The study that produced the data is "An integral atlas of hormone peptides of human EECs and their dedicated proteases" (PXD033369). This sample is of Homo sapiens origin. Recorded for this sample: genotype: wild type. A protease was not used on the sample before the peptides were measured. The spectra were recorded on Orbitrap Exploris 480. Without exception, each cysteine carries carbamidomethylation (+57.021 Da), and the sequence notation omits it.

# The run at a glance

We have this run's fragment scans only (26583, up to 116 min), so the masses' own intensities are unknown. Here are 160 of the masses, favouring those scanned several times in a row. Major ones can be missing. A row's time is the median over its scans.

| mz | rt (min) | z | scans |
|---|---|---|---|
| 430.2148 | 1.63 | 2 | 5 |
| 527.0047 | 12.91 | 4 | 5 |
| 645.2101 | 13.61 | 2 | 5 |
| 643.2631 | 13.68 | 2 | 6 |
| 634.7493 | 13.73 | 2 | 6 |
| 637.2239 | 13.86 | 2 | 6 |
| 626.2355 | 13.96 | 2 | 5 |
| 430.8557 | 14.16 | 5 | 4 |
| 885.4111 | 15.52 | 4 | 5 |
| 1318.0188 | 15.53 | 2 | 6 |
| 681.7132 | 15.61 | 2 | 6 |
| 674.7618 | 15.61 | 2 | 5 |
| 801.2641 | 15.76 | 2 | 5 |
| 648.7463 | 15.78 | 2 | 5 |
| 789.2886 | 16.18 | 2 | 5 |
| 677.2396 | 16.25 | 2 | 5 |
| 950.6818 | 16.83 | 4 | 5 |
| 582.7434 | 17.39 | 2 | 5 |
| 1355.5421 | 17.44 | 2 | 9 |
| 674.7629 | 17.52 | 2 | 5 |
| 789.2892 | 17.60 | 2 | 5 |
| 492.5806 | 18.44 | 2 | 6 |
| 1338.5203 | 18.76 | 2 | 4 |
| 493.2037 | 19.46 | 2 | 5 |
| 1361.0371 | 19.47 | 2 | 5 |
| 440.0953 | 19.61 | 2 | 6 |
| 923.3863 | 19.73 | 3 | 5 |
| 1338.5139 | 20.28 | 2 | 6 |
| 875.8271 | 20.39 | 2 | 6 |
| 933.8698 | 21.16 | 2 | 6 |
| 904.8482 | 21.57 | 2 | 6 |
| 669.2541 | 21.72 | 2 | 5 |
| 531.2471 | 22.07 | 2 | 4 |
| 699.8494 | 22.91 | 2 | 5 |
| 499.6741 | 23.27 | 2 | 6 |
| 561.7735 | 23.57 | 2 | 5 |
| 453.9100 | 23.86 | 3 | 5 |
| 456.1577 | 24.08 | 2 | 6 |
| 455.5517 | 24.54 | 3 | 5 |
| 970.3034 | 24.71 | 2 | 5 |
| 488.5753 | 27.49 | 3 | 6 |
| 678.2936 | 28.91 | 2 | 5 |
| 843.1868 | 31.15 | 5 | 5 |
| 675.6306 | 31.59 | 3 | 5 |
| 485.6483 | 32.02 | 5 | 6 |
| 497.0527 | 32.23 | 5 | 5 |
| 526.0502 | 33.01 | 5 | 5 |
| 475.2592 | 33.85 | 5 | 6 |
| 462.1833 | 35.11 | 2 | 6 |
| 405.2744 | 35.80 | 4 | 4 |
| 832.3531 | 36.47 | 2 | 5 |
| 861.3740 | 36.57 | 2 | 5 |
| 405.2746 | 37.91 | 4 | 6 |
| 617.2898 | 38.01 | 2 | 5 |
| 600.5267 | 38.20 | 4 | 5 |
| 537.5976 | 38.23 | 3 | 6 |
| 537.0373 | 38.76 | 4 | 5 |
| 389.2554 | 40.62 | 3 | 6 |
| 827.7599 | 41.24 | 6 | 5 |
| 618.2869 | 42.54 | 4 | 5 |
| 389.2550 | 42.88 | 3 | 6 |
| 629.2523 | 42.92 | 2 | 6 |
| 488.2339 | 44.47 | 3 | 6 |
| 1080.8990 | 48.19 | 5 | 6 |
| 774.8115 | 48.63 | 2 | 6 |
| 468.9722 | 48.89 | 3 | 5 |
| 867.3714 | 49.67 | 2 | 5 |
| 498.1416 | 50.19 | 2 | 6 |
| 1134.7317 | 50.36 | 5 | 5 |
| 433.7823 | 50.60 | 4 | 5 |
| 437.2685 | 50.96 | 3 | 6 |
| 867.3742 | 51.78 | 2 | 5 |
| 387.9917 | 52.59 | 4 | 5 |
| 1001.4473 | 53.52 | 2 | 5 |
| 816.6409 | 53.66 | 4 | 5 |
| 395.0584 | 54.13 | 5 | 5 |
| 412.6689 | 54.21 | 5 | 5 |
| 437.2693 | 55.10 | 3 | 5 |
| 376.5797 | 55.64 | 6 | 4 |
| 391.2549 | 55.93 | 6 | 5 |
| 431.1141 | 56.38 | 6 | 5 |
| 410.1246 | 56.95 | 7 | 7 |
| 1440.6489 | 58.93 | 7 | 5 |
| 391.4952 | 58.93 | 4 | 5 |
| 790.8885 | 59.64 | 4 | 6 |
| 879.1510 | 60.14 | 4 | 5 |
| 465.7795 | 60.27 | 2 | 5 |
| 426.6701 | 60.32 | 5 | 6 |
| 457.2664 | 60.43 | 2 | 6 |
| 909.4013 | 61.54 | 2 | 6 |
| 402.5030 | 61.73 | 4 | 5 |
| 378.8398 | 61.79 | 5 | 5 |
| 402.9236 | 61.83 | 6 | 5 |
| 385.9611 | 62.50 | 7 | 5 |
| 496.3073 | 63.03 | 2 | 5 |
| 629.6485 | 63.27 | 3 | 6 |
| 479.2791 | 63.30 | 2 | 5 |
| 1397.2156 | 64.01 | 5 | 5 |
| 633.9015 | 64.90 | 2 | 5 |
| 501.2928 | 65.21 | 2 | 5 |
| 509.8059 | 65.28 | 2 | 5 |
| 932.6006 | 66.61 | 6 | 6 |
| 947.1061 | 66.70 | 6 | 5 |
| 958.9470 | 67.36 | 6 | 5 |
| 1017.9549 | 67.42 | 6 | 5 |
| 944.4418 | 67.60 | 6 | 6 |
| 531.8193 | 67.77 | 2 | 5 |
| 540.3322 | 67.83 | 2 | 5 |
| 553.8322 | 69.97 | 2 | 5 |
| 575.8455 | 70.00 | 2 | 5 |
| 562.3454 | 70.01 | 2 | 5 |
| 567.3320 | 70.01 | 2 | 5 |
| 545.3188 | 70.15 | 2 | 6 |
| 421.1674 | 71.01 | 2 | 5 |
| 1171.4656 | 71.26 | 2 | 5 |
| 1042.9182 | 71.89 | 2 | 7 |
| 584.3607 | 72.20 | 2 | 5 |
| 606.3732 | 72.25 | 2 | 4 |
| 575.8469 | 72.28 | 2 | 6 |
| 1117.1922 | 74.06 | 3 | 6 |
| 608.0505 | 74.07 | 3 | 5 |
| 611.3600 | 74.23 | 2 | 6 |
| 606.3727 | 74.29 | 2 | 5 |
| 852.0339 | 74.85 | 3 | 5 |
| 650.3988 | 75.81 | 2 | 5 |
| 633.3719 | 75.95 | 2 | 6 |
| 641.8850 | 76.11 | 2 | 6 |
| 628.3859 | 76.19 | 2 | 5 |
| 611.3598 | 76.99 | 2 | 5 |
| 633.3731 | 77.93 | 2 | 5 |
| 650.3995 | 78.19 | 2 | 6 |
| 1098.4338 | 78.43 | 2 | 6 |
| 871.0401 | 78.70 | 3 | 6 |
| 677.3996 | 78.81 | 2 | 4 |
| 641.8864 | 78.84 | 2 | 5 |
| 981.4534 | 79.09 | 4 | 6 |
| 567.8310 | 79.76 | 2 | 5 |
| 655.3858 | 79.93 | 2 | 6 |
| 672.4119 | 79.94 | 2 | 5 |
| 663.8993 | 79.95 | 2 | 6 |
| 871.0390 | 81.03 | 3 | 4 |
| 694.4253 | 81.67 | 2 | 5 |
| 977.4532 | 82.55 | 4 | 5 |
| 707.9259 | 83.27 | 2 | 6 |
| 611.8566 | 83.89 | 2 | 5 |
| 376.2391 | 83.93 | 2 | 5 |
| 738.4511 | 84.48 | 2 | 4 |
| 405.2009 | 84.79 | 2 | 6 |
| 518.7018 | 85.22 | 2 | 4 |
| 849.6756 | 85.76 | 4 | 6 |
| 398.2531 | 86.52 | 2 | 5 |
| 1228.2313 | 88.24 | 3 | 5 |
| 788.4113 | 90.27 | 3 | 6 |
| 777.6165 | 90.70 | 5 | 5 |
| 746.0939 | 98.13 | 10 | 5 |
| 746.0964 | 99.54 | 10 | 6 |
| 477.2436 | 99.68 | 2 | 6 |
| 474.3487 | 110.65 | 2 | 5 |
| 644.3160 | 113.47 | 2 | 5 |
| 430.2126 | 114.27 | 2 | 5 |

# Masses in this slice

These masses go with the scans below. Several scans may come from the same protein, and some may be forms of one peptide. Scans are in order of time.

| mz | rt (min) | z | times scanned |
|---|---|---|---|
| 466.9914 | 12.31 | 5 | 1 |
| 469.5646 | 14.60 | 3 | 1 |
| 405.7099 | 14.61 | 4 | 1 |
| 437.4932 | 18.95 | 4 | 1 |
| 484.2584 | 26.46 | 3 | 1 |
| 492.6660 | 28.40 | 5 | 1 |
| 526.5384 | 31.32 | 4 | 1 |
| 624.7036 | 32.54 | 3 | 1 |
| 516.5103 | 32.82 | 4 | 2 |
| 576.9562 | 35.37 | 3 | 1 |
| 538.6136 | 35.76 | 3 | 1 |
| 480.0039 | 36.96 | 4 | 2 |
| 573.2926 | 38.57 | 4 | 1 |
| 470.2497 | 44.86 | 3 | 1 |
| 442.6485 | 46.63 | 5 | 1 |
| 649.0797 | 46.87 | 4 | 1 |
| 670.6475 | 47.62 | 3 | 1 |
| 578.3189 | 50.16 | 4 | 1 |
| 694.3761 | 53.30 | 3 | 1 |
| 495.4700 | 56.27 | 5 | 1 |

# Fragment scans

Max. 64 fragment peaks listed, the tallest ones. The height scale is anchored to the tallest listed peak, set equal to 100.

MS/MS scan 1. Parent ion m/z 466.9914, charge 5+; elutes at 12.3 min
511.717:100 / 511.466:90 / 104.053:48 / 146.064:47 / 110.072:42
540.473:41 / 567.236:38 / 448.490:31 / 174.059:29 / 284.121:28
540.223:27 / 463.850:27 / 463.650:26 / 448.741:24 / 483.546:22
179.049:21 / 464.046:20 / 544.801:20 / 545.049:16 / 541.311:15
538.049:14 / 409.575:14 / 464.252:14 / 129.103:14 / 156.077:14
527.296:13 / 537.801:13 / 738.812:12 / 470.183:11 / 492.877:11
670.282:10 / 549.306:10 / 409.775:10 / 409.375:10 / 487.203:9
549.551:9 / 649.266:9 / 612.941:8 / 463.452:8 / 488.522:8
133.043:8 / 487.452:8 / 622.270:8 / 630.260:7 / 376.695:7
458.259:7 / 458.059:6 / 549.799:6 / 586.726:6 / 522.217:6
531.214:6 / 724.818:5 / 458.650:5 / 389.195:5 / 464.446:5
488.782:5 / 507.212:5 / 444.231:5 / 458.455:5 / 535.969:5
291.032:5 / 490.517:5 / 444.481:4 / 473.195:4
Rank 1: (ac)-MDPGPKGHCHCGGHGHPPGHC (0.99)
Peak annotations: 511.717 b9++ | 104.053 immonium M | 146.064 a1 | 110.072 immonium H | 567.236 y5 | 174.059 b1 | 284.121 y5++ | 179.049 y1 | 409.575 y19^5 iso1 | 470.183 y4 | 409.775 y19^5 iso2 | 409.375 y19^5 | 649.266 y18+++ | 133.043 immonium C(cam) | 630.260 y17+++ | 586.726 y11++ | 389.195 internal GHPP | 490.517 y13+++

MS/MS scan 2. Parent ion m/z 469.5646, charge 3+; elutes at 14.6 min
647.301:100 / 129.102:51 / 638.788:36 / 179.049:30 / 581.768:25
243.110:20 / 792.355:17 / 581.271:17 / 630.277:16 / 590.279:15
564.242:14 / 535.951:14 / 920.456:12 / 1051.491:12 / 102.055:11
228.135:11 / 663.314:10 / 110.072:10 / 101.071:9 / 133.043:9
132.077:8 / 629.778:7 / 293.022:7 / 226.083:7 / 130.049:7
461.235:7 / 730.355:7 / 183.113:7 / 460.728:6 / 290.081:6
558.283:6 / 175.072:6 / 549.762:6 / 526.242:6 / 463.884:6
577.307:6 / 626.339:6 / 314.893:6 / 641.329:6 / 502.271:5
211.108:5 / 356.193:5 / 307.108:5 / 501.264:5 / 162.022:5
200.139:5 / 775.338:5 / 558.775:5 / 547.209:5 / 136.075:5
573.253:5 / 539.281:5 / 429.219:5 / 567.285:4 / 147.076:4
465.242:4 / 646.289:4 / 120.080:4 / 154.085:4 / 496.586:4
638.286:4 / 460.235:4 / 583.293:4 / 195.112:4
Rank 1: INQMKEVKEQC (0.99)
Peak annotations: 647.301 y10++ | 638.788 y10-NH3++ | 179.049 y1 | 581.768 y9-NH3++ | 243.110 internal NQ | 792.355 y6 | 581.271 y9-H2O++ | 590.279 y9++ | 564.242 y4 | 920.456 y7 | 1051.491 y8 | 102.055 immonium E | 228.135 b2 | 663.314 y5 | 101.071 immonium Q | 133.043 immonium C(cam) | 460.728 y7++ | 290.081 y2-NH3 | 463.884 parent-NH3+++ | 211.108 b2-NH3 | 356.193 b3 | 307.108 y2 | 200.139 a2 | 646.289 y5-NH3

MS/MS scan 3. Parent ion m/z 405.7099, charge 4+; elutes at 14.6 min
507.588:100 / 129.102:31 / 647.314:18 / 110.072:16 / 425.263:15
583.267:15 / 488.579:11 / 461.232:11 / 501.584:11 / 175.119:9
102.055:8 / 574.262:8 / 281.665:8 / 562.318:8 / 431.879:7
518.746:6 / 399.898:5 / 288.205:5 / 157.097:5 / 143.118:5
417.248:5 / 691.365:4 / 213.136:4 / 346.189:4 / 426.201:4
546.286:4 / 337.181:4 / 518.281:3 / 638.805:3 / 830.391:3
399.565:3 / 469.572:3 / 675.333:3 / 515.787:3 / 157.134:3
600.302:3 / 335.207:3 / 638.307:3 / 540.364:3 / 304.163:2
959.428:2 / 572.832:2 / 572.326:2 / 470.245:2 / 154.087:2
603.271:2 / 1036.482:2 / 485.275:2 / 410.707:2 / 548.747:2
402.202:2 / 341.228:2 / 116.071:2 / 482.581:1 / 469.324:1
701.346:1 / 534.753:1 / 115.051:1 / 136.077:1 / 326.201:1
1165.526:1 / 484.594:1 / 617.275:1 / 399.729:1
Rank 1: VGGIKEDTEEHHLR (0.99)
Peak annotations: 507.588 y13+++ | 129.102 a2 | 647.314 y10++ | 110.072 immonium H | 425.263 y3 | 583.267 y9++ | 488.579 y12+++ | 461.232 y7++ | 175.119 y1 | 102.055 immonium E | 574.262 y9-H2O++ | 281.665 y4++ | 562.318 y4 | 431.879 y10+++ | 518.746 y8++ | 288.205 y2 | 157.097 b2 | 691.365 y5 | 213.136 y3++ | 346.189 y5++ | 337.181 y5-H2O++ | 638.805 y10-NH3++ | 469.572 y11+++ | 638.307 y10-H2O++ | 1036.482 y8 | 410.707 y6++ | 115.051 internal GG | 1165.526 y9

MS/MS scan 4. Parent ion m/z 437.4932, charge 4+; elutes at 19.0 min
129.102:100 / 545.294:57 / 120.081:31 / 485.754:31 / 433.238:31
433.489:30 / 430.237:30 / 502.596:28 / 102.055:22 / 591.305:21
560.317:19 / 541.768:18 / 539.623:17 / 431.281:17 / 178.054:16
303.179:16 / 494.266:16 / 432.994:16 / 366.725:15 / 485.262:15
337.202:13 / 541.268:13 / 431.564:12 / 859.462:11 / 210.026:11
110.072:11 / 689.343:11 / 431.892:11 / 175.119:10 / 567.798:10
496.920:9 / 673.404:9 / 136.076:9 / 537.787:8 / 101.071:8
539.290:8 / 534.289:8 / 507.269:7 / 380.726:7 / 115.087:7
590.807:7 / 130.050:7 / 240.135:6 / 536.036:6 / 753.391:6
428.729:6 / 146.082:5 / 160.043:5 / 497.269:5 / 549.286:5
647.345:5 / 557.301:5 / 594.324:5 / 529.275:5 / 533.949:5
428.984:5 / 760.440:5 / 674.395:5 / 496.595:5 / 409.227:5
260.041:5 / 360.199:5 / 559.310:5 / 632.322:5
Rank 1: LKKNEFQGELEKQR (0.99)
Peak annotations: 545.294 y13+++ | 120.081 immonium F | 485.754 y8-NH3++ | 433.238 parent-NH3++++ | 433.489 parent-NH3++++ iso1 | 430.237 y7++ | 502.596 y12+++ | 102.055 immonium E | 560.317 y4 | 303.179 y2 | 494.266 y8++ | 432.994 parent-H2O++++ | 485.262 y8-H2O++ | 337.202 y5++ | 859.462 y7 | 689.343 y11++ | 175.119 y1 | 567.798 y9++ | 673.404 y5 | 537.787 b9++ | 101.071 immonium Q | 380.726 b6++ | 753.391 y12++ | 594.324 b10++ | 529.275 b9-NH3++ | 760.440 b6 | 632.322 y10++

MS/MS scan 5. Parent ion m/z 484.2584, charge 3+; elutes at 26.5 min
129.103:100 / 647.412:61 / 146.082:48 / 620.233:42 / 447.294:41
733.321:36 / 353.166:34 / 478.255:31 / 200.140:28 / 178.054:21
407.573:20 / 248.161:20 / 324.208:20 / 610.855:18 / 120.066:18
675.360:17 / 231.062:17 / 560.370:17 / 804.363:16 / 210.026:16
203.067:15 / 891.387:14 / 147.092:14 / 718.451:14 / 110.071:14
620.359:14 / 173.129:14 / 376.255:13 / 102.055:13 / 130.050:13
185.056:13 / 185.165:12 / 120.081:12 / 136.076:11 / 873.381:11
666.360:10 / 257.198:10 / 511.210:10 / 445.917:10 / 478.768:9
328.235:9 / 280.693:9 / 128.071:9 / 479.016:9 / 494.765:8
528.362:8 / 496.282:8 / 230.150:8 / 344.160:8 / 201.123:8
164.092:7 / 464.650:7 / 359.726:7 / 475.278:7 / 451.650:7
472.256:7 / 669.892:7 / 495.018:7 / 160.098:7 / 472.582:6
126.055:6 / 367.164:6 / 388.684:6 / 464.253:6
Rank 1: DDTKCLASIAKKT (0.99)
Peak annotations: 647.412 y6 | 620.233 b5 | 447.294 y4 | 733.321 b6 | 478.255 parent-H2O+++ | 200.140 internal AK | 407.573 y11+++ | 248.161 y2 | 324.208 y6++ | 610.855 y11++ | 120.066 y1 | 231.062 b2 | 560.370 y5 | 804.363 b7 | 203.067 a2 | 891.387 b8 | 718.451 y7 | 173.129 internal SI-CO | 376.255 y3 | 102.055 y1-H2O | 873.381 b8-H2O | 666.360 b12++ | 257.198 internal KK | 445.917 y12+++ | 328.235 internal AKK | 280.693 y5++ | 496.282 y9++ | 230.150 y2-H2O | 201.123 internal SI | 359.726 y7++ | 367.164 b6++

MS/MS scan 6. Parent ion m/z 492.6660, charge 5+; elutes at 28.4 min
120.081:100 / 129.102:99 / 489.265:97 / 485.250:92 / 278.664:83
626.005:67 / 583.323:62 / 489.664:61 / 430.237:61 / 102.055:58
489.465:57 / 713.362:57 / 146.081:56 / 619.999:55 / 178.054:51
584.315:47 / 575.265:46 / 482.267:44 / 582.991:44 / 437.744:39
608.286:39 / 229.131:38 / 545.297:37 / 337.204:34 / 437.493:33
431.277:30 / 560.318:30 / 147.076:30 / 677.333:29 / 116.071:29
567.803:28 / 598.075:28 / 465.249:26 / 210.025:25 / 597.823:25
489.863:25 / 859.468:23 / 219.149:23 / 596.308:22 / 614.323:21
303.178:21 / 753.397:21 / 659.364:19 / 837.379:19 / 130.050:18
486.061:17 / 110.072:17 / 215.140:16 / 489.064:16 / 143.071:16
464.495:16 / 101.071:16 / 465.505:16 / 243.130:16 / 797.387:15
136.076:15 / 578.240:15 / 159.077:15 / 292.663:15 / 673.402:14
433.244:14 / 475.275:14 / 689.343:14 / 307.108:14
Against scan 4, this peptide measures about 712.35 Da heavier. The peaks in common include scan 4's y5, y5++, y7, y7++, y9++, y11++, y12++ and y13+++.
Rank 1: AERGAVELKKNEFQGELEKQR (0.99)
Peak annotations: 120.081 immonium F | 489.265 parent-NH3^5 | 485.250 b5 | 626.005 y15+++ | 583.323 y14+++ iso1 | 489.664 parent-NH3^5 iso2 | 430.237 y7++ | 102.055 immonium E | 489.465 parent-NH3^5 iso1 | 713.362 b7 | 584.315 b6 | 582.991 y14+++ | 545.297 y13+++ | 337.204 y5++ | 431.277 y3 | 560.318 y4 | 567.803 y9++ | 489.863 parent-NH3^5 iso3 | 859.468 y7 | 596.308 b16+++ | 303.178 y2 | 753.397 y12++ | 489.064 parent-H2O^5 | 101.071 immonium Q | 243.130 b5++ | 292.663 b6++ | 673.402 y5 | 689.343 y11++

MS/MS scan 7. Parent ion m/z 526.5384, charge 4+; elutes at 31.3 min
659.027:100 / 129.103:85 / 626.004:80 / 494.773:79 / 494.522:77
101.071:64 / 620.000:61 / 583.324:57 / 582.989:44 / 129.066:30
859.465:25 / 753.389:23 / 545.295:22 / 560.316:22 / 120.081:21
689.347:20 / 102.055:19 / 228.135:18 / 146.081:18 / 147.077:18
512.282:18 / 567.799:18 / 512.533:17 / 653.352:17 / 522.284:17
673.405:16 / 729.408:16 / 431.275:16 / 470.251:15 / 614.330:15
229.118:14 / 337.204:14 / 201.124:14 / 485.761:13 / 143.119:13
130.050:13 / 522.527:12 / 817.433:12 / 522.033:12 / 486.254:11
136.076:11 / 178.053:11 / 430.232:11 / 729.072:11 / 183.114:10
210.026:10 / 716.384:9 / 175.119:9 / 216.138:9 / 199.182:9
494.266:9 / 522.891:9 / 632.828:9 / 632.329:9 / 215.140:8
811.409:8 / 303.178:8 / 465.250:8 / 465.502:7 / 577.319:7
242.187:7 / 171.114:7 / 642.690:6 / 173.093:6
Against scan 6, the neutral mass is about 356.17 Da lighter. The peaks in common include that scan's y7, y7++, y9++, y11++, y12++, y13+++, y14+++ and y15+++.
Rank 1: GAVELKKNEFQGELEKQR (0.99)
Peak annotations: 659.027 y16+++ | 626.004 y15+++ | 494.773 y16++++ iso1 | 494.522 y16++++ | 101.071 a2 | 583.324 y14+++ iso1 | 582.989 y14+++ | 129.066 b2 | 859.465 y7 | 753.389 y12++ | 545.295 y13+++ | 560.316 y4 | 120.081 immonium F | 689.347 y11++ | 102.055 immonium E | 228.135 b3 | 512.282 y17++++ | 567.799 y9++ | 512.533 y17++++ iso1 | 522.284 parent-NH3++++ | 673.405 y5 | 431.275 y3 | 614.330 b11-NH3++ | 229.118 internal VE | 337.204 y5++ | 201.124 internal VE-CO | 143.119 internal AV-CO | 817.433 y13++ | 522.033 parent-H2O++++ | 430.232 y7++ | 175.119 y1 | 216.138 y3++ | 494.266 y8++ | 303.178 y2 | 242.187 internal LK | 171.114 internal AV

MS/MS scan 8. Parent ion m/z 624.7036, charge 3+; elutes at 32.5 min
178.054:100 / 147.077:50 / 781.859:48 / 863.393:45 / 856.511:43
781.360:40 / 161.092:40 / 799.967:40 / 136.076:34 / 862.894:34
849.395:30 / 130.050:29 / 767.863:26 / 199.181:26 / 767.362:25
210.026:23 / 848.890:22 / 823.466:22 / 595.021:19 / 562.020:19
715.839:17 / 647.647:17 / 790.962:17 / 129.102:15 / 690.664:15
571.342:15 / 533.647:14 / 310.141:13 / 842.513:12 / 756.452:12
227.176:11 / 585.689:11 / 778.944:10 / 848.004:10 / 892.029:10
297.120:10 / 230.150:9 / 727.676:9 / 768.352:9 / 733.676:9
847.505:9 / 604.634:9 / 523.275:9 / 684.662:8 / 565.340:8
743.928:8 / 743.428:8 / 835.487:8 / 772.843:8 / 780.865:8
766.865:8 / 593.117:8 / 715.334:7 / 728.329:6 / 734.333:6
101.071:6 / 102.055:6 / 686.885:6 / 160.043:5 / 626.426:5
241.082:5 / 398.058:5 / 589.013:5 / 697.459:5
Rank 1: LITKAVAASKERSGVSLAA (0.90)
Peak annotations: 856.511 b17++ | 161.092 y2 | 799.967 b16++ | 199.181 a2 | 823.466 y17++ | 790.962 b16-H2O++ | 756.452 b15++ | 227.176 b2 | 848.004 b17-H2O++ iso1 | 892.029 b18++ | 847.505 b17-H2O++ | 102.055 immonium E | 626.426 b6 | 697.459 b7

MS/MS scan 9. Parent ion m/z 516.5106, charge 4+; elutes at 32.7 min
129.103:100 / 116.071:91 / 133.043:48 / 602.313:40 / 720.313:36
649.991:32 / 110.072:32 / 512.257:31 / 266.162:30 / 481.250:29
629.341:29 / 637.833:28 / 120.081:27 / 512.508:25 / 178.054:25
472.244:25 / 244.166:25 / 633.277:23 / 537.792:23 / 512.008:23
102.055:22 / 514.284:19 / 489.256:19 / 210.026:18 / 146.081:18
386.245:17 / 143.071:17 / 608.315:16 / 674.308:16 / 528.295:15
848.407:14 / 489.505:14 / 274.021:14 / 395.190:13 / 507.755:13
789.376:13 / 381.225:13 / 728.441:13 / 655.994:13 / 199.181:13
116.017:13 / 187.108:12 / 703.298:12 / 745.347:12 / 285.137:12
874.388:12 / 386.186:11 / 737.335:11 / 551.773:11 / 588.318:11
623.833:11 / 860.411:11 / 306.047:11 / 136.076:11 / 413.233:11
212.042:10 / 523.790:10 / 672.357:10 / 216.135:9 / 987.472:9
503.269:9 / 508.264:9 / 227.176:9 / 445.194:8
Rank 1: RQCSTSKLLEACTFHKP (0.99)
Peak annotations: 116.071 y1 | 133.043 immonium C(cam) | 602.313 b10++ | 720.313 b6 | 649.991 b16+++ | 110.072 immonium H | 512.257 parent-NH3++++ | 266.162 internal HK | 481.250 b8++ | 629.341 y5 | 637.833 b11++ | 120.081 immonium F | 512.508 parent-NH3++++ iso1 | 472.244 b8-H2O++ | 244.166 y2 | 633.277 b5 | 537.792 b9++ | 512.008 parent-H2O++++ | 102.055 immonium E | 608.315 y10++ | 528.295 y4 | 848.407 b7 | 395.190 y6++ | 789.376 y6 | 381.225 y3 | 199.181 internal LL-CO | 285.137 internal FH | 386.186 y6-H2O++ | 551.773 y9++ | 860.411 y7 | 413.233 internal FHK | 672.357 y11++ | 216.135 internal SK | 227.176 internal LL | 445.194 b3

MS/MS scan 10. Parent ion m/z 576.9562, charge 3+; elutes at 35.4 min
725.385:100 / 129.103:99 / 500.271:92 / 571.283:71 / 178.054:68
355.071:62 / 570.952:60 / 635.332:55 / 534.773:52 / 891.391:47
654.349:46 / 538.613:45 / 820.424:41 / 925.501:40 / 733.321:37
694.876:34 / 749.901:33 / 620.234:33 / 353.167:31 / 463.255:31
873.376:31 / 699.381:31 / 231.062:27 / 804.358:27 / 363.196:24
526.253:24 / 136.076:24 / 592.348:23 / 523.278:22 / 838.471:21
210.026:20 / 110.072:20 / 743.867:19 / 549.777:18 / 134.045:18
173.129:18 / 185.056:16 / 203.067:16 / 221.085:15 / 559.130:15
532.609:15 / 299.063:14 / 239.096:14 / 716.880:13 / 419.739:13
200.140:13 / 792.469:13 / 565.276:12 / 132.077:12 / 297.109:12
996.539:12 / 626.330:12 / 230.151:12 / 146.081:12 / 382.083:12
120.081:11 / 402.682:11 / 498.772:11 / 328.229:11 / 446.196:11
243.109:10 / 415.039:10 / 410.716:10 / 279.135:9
Against scan 5, the neutral mass is about 278.09 Da heavier. Recurring here: scan 5's b2, b5, b6, b7 and b8. Shifted by that mass, divided by the ion's charge: scan 5's y2 to 526.253 (y4 here), y3 to 654.349 (y5 here), y4 to 725.385 (y6 here), y5 to 838.471 (y7 here), y5++ to 419.739 (y7++ here).
Rank 1: DDTKCLASIAKKTYD (0.99)
Peak annotations: 725.385 y6 | 500.271 y13+++ | 571.283 parent-NH3+++ | 570.952 parent-H2O+++ | 635.332 y11++ | 891.391 b8 | 654.349 y5 | 538.613 y14+++ | 925.501 y8 | 733.321 b6 | 749.901 y13++ | 620.234 b5 | 463.255 y8++ | 873.376 b8-H2O | 699.381 y12++ | 231.062 b2 | 804.358 b7 | 363.196 y6++ | 526.253 y4 | 136.076 immonium Y | 838.471 y7 | 134.045 y1 | 203.067 a2 | 716.880 b13++ | 419.739 y7++ | 200.140 internal AK | 297.109 y2 | 996.539 y9 | 626.330 y11-H2O++ | 230.151 internal TK | 402.682 b7++ | 498.772 y9++ | 446.196 b8++

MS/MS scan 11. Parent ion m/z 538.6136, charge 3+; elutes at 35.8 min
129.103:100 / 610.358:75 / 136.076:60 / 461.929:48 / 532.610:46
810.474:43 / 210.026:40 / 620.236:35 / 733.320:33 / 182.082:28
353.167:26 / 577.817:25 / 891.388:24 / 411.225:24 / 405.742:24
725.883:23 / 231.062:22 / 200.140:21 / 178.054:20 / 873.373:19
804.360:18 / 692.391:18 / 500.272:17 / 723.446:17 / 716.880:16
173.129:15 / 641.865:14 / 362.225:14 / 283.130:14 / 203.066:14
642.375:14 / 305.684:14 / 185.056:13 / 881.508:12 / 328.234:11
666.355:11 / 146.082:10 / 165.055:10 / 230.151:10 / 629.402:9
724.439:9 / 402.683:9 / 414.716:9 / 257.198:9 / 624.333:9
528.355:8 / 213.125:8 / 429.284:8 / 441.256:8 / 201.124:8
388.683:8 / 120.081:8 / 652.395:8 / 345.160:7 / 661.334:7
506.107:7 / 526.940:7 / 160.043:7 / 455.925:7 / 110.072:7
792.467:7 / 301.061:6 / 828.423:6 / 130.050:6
Relative to scan 10, the neutral mass is about 115.03 Da lighter. The peaks in common include that scan's b2, b5, b6, b7, b7++, b8 and b13++. Shifted by that mass, divided by the ion's charge: scan 10's y2 to 182.082 (y1 here), y4 to 411.225 (y3 here), y6 to 610.358 (y5 here), y6++ to 305.684 (y5++ here), y7 to 723.446 (y6 here).
Rank 1: DDTKCLASIAKKTY (0.99)
Peak annotations: 610.358 y5 | 136.076 immonium Y | 461.929 y12+++ | 532.610 parent-H2O+++ | 810.474 y7 | 620.236 b5 | 733.320 b6 | 182.082 y1 | 577.817 y10++ | 891.388 b8 | 411.225 y3 | 405.742 y7++ | 231.062 b2 | 200.140 internal AK | 873.373 b8-H2O | 804.360 b7 | 692.391 y12++ | 500.272 y13+++ | 723.446 y6 | 716.880 b13++ | 173.129 internal SI-CO | 641.865 y11++ | 362.225 y6++ | 283.130 y2 | 203.066 a2 | 305.684 y5++ | 881.508 y8 | 328.234 internal AKK | 666.355 b12++ | 230.151 internal TK | 402.683 b7++ | 257.198 internal KK | 429.284 internal AKKT | 441.256 y8++ | 201.124 internal SI | 345.160 internal CLA | 792.467 y7-H2O

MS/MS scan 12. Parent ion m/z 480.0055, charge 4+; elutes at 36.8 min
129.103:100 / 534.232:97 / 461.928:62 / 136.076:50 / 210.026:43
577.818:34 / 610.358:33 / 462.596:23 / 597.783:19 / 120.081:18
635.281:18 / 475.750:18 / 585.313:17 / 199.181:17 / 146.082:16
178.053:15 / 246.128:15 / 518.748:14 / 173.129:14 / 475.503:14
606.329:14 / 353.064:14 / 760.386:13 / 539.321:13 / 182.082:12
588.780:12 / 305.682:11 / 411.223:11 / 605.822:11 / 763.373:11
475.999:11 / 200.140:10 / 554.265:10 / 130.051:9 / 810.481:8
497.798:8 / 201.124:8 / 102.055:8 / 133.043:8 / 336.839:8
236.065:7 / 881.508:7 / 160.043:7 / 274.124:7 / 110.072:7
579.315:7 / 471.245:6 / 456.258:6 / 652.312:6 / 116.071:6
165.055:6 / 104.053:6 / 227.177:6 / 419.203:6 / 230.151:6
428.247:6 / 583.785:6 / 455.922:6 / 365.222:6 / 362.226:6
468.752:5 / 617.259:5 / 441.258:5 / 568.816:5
Against scan 11, this peptide measures about 303.17 Da heavier. Shared peaks include that scan's y5, y5++, y6++, y7, y8, y8++, y10++ and y12+++. Moved by the same mass, divided by the ion's charge: scan 11's b2 to 534.232 (b4 here), b7++ to 554.265 (b9++ here).
Rank 1: FRDDTKCLASIAKKTY (0.99)
Peak annotations: 534.232 b4 | 461.928 y12+++ | 136.076 immonium Y | 577.818 y10++ | 610.358 y5 | 597.783 b10++ | 120.081 immonium F | 635.281 b5 | 475.750 parent-NH3++++ | 246.128 internal CL-CO | 518.748 b8++ | 173.129 internal SI-CO | 475.503 parent-H2O++++ | 539.321 y4 | 182.082 y1 | 588.780 b10-H2O++ | 305.682 y5++ | 411.223 y3 | 763.373 b6 | 475.999 parent-NH3++++ iso1 | 200.140 internal AK | 554.265 b9++ | 810.481 y7 | 497.798 y9++ | 201.124 internal SI | 133.043 immonium C(cam) | 881.508 y8 | 274.124 internal CL | 579.315 b15+++ | 419.203 b3 | 230.151 internal TK | 428.247 y11+++ | 362.226 y6++ | 441.258 y8++ | 568.816 y10-H2O++

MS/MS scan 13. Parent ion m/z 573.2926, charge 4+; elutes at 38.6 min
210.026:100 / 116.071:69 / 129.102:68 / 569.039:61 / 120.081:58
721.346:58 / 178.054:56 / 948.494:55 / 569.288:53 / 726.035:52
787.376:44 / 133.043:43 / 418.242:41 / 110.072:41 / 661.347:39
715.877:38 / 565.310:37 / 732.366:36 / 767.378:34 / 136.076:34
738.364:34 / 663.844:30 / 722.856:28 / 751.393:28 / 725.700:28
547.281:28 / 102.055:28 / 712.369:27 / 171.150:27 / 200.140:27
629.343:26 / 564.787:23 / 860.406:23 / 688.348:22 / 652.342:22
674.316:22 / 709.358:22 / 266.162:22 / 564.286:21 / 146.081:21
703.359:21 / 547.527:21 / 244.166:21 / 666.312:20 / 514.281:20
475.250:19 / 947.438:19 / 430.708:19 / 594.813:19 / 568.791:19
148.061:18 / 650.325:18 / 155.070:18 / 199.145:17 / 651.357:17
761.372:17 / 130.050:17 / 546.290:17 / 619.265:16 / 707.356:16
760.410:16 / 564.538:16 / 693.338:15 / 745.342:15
Relative to scan 9, this peptide measures about 227.13 Da heavier. Shared peaks include scan 9's y1, y2 and y5. Shifted by that mass, divided by the ion's charge: that scan's b5 to 860.406 (b7 here), b6 to 947.438 (b8 here), b8++ to 594.813 (b10++ here), b9++ to 651.357 (b11++ here), b10++ to 715.877 (b12++ here).
Rank 1: NLRQCSTSKLLEACTFHKP (0.99)
Peak annotations: 116.071 y1 | 569.039 parent-NH3++++ | 120.081 immonium F | 569.288 parent-NH3++++ iso1 | 726.035 y18+++ | 133.043 immonium C(cam) | 110.072 immonium H | 715.877 b12++ | 663.844 y11-NH3++ | 751.393 b13++ | 725.700 b18+++ | 102.055 immonium E | 200.140 a2 | 629.343 y5 | 860.406 b7 | 688.348 y17+++ | 244.166 y2 | 514.281 internal TFHK | 947.438 b8 | 430.708 b7++ | 594.813 b10++ | 568.791 parent-H2O++++ | 651.357 b11++

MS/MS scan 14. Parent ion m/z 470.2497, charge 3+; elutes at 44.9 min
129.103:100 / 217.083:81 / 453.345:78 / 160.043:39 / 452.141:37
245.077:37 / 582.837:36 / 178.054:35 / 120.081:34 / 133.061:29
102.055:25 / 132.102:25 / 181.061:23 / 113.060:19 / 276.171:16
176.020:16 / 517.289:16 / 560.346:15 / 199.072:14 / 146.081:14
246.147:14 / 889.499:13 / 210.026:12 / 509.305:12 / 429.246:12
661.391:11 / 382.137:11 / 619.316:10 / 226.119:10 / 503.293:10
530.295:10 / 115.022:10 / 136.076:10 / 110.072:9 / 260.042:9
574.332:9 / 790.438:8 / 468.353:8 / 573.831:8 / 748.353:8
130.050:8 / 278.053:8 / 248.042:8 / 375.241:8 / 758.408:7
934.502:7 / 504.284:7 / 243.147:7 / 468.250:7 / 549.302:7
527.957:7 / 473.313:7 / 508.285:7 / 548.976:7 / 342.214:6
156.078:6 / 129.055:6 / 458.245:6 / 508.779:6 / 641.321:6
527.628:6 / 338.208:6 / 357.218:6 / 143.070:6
Rank 1: DEFKVETSNKVL (0.99)
Peak annotations: 217.083 a2 | 245.077 b2 | 582.837 y10++ | 120.081 immonium F | 102.055 immonium E | 132.102 y1 | 560.346 y5 | 889.499 y8 | 509.305 y9++ | 429.246 internal SNKV | 661.391 y6 | 619.316 b5 | 574.332 y10-NH3++ | 790.438 y7 | 573.831 y10-H2O++ | 748.353 b6 | 375.241 internal FKV | 504.284 internal EFKV | 473.313 y4 | 342.214 internal NKV | 357.218 internal KVE

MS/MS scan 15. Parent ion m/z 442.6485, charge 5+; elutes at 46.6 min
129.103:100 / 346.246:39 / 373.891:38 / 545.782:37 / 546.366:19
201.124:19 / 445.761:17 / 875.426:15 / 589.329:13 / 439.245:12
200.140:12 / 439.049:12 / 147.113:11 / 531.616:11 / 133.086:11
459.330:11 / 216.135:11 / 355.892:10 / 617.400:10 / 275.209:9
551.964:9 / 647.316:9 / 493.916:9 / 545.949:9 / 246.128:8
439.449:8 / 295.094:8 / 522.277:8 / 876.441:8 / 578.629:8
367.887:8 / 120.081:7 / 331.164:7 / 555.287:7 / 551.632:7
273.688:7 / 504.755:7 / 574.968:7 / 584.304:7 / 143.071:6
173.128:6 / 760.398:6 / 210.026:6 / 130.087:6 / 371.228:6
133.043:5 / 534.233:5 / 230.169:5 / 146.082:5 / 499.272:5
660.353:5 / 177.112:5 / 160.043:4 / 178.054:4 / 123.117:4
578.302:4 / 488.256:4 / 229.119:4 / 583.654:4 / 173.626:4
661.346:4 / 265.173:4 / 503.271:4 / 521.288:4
Rank 1: SKDLLFRDDTKCLASIAKK (0.99)
Peak annotations: 129.103 y1-H2O | 346.246 y3 | 373.891 y10+++ | 545.782 b9++ | 546.366 y5 | 201.124 internal SI | 445.761 y8++ | 589.329 y15+++ | 439.245 parent-NH3^5 | 200.140 internal AK | 439.049 parent-H2O^5 | 147.113 y1 | 531.616 b13+++ | 459.330 y4 | 216.135 b2 | 617.400 y6 | 275.209 y2 | 551.964 y14+++ iso1 | 493.916 b12+++ | 439.449 parent-NH3^5 iso1 | 120.081 immonium F | 331.164 b3 | 555.287 b14+++ | 551.632 y14+++ | 273.688 y5++ | 584.304 b15+++ | 173.128 internal SI-CO | 130.087 y1-NH3 | 133.043 immonium C(cam) | 534.233 internal FRDD | 230.169 y4++ | 660.353 b11++ | 229.119 internal DL | 173.626 y3++ | 265.173 y5-NH3++ | 503.271 internal TKCL

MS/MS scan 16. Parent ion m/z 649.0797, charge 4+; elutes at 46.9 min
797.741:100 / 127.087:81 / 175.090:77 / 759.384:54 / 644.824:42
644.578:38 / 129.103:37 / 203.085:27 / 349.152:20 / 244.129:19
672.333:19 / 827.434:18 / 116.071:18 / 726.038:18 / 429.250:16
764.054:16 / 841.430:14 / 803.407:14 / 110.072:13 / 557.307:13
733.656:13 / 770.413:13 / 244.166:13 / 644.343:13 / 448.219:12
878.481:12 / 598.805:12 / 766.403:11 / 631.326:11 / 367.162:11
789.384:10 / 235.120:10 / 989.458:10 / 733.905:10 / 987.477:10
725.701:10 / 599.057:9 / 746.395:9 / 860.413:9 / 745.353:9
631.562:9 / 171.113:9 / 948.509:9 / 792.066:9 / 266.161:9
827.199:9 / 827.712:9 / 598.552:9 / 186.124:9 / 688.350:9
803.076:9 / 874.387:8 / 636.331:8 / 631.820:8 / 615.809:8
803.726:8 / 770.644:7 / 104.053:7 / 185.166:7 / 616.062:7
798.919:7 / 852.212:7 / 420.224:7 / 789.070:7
Relative to scan 13, this peptide measures about 303.15 Da heavier. The peaks in common include scan 13's y1, y2, y17+++ and y18+++.
Rank 1: AMTNLRQCSTSKLLEACTFHKP (0.90)
Peak annotations: 797.741 y20+++ | 175.090 a2 | 644.824 parent-NH3++++ | 644.578 parent-H2O++++ | 203.085 b2 | 116.071 y1 | 726.038 y18+++ | 764.054 y19+++ | 841.430 y21+++ | 110.072 immonium H | 244.166 y2 | 598.805 y20++++ iso1 | 766.403 y13++ | 789.384 y6 | 989.458 y8 | 599.057 y20++++ iso2 | 860.413 y7 | 266.161 internal HK | 598.552 y20++++ | 688.350 y17+++ | 104.053 immonium M

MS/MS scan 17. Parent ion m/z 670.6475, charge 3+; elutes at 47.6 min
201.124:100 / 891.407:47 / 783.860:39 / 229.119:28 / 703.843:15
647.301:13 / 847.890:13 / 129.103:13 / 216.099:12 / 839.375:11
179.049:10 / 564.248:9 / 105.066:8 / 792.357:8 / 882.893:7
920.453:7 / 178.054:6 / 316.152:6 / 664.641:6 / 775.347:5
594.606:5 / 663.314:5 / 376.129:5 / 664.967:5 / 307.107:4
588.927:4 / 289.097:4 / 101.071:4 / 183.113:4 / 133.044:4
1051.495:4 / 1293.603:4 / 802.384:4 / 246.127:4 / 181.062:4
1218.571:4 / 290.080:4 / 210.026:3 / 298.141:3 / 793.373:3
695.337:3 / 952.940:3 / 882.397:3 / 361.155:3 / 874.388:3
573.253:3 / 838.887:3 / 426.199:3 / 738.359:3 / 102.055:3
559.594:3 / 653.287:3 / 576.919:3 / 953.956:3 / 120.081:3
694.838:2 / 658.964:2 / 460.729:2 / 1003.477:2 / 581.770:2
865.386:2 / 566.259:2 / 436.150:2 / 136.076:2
Compared with scan 2, the neutral mass is about 603.25 Da heavier. The peaks in common include that scan's y2, y4, y5, y6, y7, y7++, y8 and y10++.
Rank 1: DLSQCINQMKEVKEQC (0.90)
Peak annotations: 201.124 a2 | 891.407 y14++ | 783.860 y12++ | 229.119 b2 | 703.843 y11++ | 647.301 y10++ | 847.890 y13++ | 216.099 internal SQ | 839.375 y13-NH3++ | 179.049 y1 | 564.248 y4 | 792.357 y6 | 882.893 y14-NH3++ | 920.453 y7 | 316.152 b3 | 664.641 parent-H2O+++ | 775.347 y12-NH3++ | 594.606 y14+++ | 663.314 y5 | 376.129 internal SQC | 664.967 parent-NH3+++ | 307.107 y2 | 289.097 y2-H2O | 101.071 immonium Q | 133.044 immonium C(cam) | 1051.495 y8 | 1293.603 y10 | 1218.571 b10 | 290.080 y2-NH3 | 298.141 b3-H2O | 695.337 y11-NH3++ | 882.397 y14-H2O++ | 838.887 y13-H2O++ | 426.199 b4-H2O | 102.055 immonium E | 694.838 y11-H2O++ | 460.729 y7++ | 581.770 y9-NH3++ | 436.150 y3

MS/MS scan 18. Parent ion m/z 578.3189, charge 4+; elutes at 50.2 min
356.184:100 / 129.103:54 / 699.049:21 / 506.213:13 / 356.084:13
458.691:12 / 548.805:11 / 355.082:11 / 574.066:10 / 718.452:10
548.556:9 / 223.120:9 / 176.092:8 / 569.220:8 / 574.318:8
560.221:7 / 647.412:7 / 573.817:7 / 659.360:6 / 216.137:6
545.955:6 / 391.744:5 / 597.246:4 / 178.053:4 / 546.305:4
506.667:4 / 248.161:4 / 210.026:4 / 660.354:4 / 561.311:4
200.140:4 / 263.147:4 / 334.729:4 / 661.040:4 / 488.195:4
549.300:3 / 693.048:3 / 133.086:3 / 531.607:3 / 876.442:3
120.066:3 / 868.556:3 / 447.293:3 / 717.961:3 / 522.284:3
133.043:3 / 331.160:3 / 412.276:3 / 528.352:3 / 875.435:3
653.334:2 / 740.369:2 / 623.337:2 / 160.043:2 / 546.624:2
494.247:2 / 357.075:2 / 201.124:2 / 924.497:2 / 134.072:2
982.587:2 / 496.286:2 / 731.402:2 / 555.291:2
Relative to scan 15, the neutral mass is about 101.04 Da heavier. Shared peaks include that scan's b2, b3, b11++, b13+++ and b14+++. Shifted by that mass, divided by the ion's charge: that scan's y1 to 248.161 (y2 here), y3 to 447.293 (y4 here), y5 to 647.412 (y6 here), y6 to 718.452 (y7 here), y8++ to 496.286 (y9++ here).
Rank 1: SKDLLFRDDTKCLASIAKKT (0.90)
Peak annotations: 699.049 y18+++ | 574.066 parent-NH3++++ | 718.452 y7 | 574.318 parent-NH3++++ iso1 | 647.412 y6 | 573.817 parent-H2O++++ | 659.360 y12-H2O++ | 216.137 b2 | 248.161 y2 | 660.354 b11++ | 531.607 b13+++ | 120.066 y1 | 447.293 y4 | 133.043 immonium C(cam) | 331.160 b3 | 740.369 b12++ | 496.286 y9++ | 555.291 b14+++

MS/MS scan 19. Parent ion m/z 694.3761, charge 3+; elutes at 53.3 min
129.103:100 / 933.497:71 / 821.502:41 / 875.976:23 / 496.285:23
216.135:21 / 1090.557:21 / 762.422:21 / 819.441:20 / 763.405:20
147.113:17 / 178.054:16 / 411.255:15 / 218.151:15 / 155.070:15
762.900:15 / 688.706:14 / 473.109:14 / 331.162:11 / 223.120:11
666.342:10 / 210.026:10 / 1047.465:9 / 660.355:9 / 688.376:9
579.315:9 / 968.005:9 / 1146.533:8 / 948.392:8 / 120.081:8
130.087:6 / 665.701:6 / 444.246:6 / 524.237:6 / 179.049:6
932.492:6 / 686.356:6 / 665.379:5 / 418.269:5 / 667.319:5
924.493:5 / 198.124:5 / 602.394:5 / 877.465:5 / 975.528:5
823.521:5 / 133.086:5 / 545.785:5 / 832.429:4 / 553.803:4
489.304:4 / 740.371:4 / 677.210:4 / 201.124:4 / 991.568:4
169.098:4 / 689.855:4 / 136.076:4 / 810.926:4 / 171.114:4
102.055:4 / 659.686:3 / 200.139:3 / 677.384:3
Against scan 15, the neutral mass is about 128.10 Da lighter. The peaks in common include scan 15's b2, b3, b9++, b11++ and y1. Moved by the same mass: scan 15's y3 to 218.151 (y2 here), y5 to 418.269 (y4 here), y6 to 489.304 (y5 here).
Rank 1: SKDLLFRDDTKCLASIAK (0.99)
Peak annotations: 129.103 y1-H2O | 933.497 y16++ | 875.976 y15++ | 496.285 y9++ | 216.135 b2 | 1090.557 b9 | 762.422 y7 | 819.441 y14++ | 763.405 y13++ iso1 | 147.113 y1 | 218.151 y2 | 762.900 y13++ | 688.706 parent-NH3+++ | 331.162 b3 | 660.355 b11++ | 688.376 parent-H2O+++ | 968.005 b17++ | 120.081 immonium F | 130.087 y1-NH3 | 444.246 b4 | 932.492 b16++ | 418.269 y4 | 924.493 y16-H2O++ | 198.124 b2-H2O | 602.394 y6 | 975.528 b8 | 545.785 b9++ | 832.429 b14++ | 553.803 y10++ | 489.304 y5 | 740.371 b12++ | 201.124 y2-NH3 | 991.568 y9 | 810.926 y14-NH3++ | 200.139 y2-H2O

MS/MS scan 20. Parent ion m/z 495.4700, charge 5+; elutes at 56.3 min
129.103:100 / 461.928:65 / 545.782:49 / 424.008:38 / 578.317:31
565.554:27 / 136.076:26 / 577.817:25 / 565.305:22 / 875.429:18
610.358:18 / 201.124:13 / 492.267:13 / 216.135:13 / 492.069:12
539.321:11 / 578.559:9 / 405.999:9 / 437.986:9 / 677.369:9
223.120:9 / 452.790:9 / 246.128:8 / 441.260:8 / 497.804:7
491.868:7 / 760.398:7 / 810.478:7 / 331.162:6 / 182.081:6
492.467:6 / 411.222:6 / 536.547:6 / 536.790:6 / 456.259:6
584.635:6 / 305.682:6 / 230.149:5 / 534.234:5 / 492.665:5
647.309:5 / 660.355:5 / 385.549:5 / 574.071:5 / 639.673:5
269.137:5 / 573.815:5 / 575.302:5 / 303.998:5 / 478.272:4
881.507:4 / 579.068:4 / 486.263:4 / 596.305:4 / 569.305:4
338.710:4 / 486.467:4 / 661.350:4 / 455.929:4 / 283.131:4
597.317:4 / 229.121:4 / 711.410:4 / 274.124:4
Relative to scan 18, this peptide measures about 163.07 Da heavier. Shared peaks include scan 18's b2, b3 and b11++. Moved by the same mass: scan 18's y1 to 283.131 (y2 here), y2 to 411.222 (y3 here), y4 to 610.358 (y5 here), y6 to 810.478 (y7 here), y7 to 881.507 (y8 here).
Rank 1: SKDLLFRDDTKCLASIAKKTY (0.99)
Peak annotations: 461.928 y12+++ | 545.782 b9++ | 578.317 y10++ iso1 | 136.076 immonium Y | 577.817 y10++ | 610.358 y5 | 201.124 internal SI | 492.267 parent-NH3^5 iso1 | 216.135 b2 | 492.069 parent-NH3^5 | 539.321 y4 | 677.369 y17+++ | 246.128 internal CL-CO | 441.260 y8++ | 497.804 y9++ | 491.868 parent-H2O^5 | 810.478 y7 | 331.162 b3 | 182.081 y1 | 492.467 parent-NH3^5 iso2 | 411.222 y3 | 305.682 y5++ | 230.149 internal TK | 534.234 internal FRDD | 492.665 parent-NH3^5 iso3 | 660.355 b11++ | 385.549 y10+++ | 639.673 y16+++ | 881.507 y8 | 596.305 b10++ | 569.305 y10-NH3++ | 283.131 y2 | 229.121 internal DL | 274.124 internal CL

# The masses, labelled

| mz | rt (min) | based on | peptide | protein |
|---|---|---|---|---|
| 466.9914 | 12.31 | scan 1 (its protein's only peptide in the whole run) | (ac)-MDPGPKGHCHCGGHGHPPGHC | PHGR1 (rests on one peptide) |
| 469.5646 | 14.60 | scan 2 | INQMKEVKEQC | GOLM1 |
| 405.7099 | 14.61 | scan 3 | VGGIKEDTEEHHLR | HNRNPA2B1 (or a close relative) |
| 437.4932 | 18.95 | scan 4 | LKKNEFQGELEKQR | GOLM1 |
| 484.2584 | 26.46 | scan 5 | DDTKCLASIAKKT | TF of Bos taurus, a contaminant |
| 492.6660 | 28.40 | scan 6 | AERGAVELKKNEFQGELEKQR | GOLM1 |
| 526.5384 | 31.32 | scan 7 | GAVELKKNEFQGELEKQR | GOLM1 |
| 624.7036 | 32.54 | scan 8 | LITKAVAASKERSGVSLAA | H1-2 (or a close relative) |
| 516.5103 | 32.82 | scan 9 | RQCSTSKLLEACTFHKP | TF of Bos taurus, a contaminant |
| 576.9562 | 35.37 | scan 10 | DDTKCLASIAKKTYD | TF of Bos taurus, a contaminant |
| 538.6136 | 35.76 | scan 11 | DDTKCLASIAKKTY | TF of Bos taurus, a contaminant |
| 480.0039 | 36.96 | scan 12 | FRDDTKCLASIAKKTY | TF of Bos taurus, a contaminant |
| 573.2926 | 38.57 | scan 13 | NLRQCSTSKLLEACTFHKP | TF of Bos taurus, a contaminant |
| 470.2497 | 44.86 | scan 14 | DEFKVETSNKVL | ADAM10 |
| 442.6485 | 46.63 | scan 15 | SKDLLFRDDTKCLASIAKK | TF of Bos taurus, a contaminant |
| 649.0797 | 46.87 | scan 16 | AMTNLRQCSTSKLLEACTFHKP | TF of Bos taurus, a contaminant |
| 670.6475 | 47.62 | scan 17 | DLSQCINQMKEVKEQC | GOLM1 |
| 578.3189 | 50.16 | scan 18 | SKDLLFRDDTKCLASIAKKT | TF of Bos taurus, a contaminant |
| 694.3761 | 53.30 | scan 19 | SKDLLFRDDTKCLASIAK | TF of Bos taurus, a contaminant |
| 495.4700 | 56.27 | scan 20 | SKDLLFRDDTKCLASIAKKTY | TF of Bos taurus, a contaminant |

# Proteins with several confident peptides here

- Scans 2, 4, 6, 7 and 17: 5 peptides of Golgi membrane protein 1 (GOLM1, Q8NBJ4). These scans cover residues 58-78 and 155-170 of its 401 residues.
- Scans 5, 9, 10, 11, 12, 13, 15, 16, 18, 19 and 20: 11 peptides of Serotransferrin (TF, Q29443, Bos taurus), a common contaminant. These scans cover residues 652-673 and 683-704 of its 704 residues.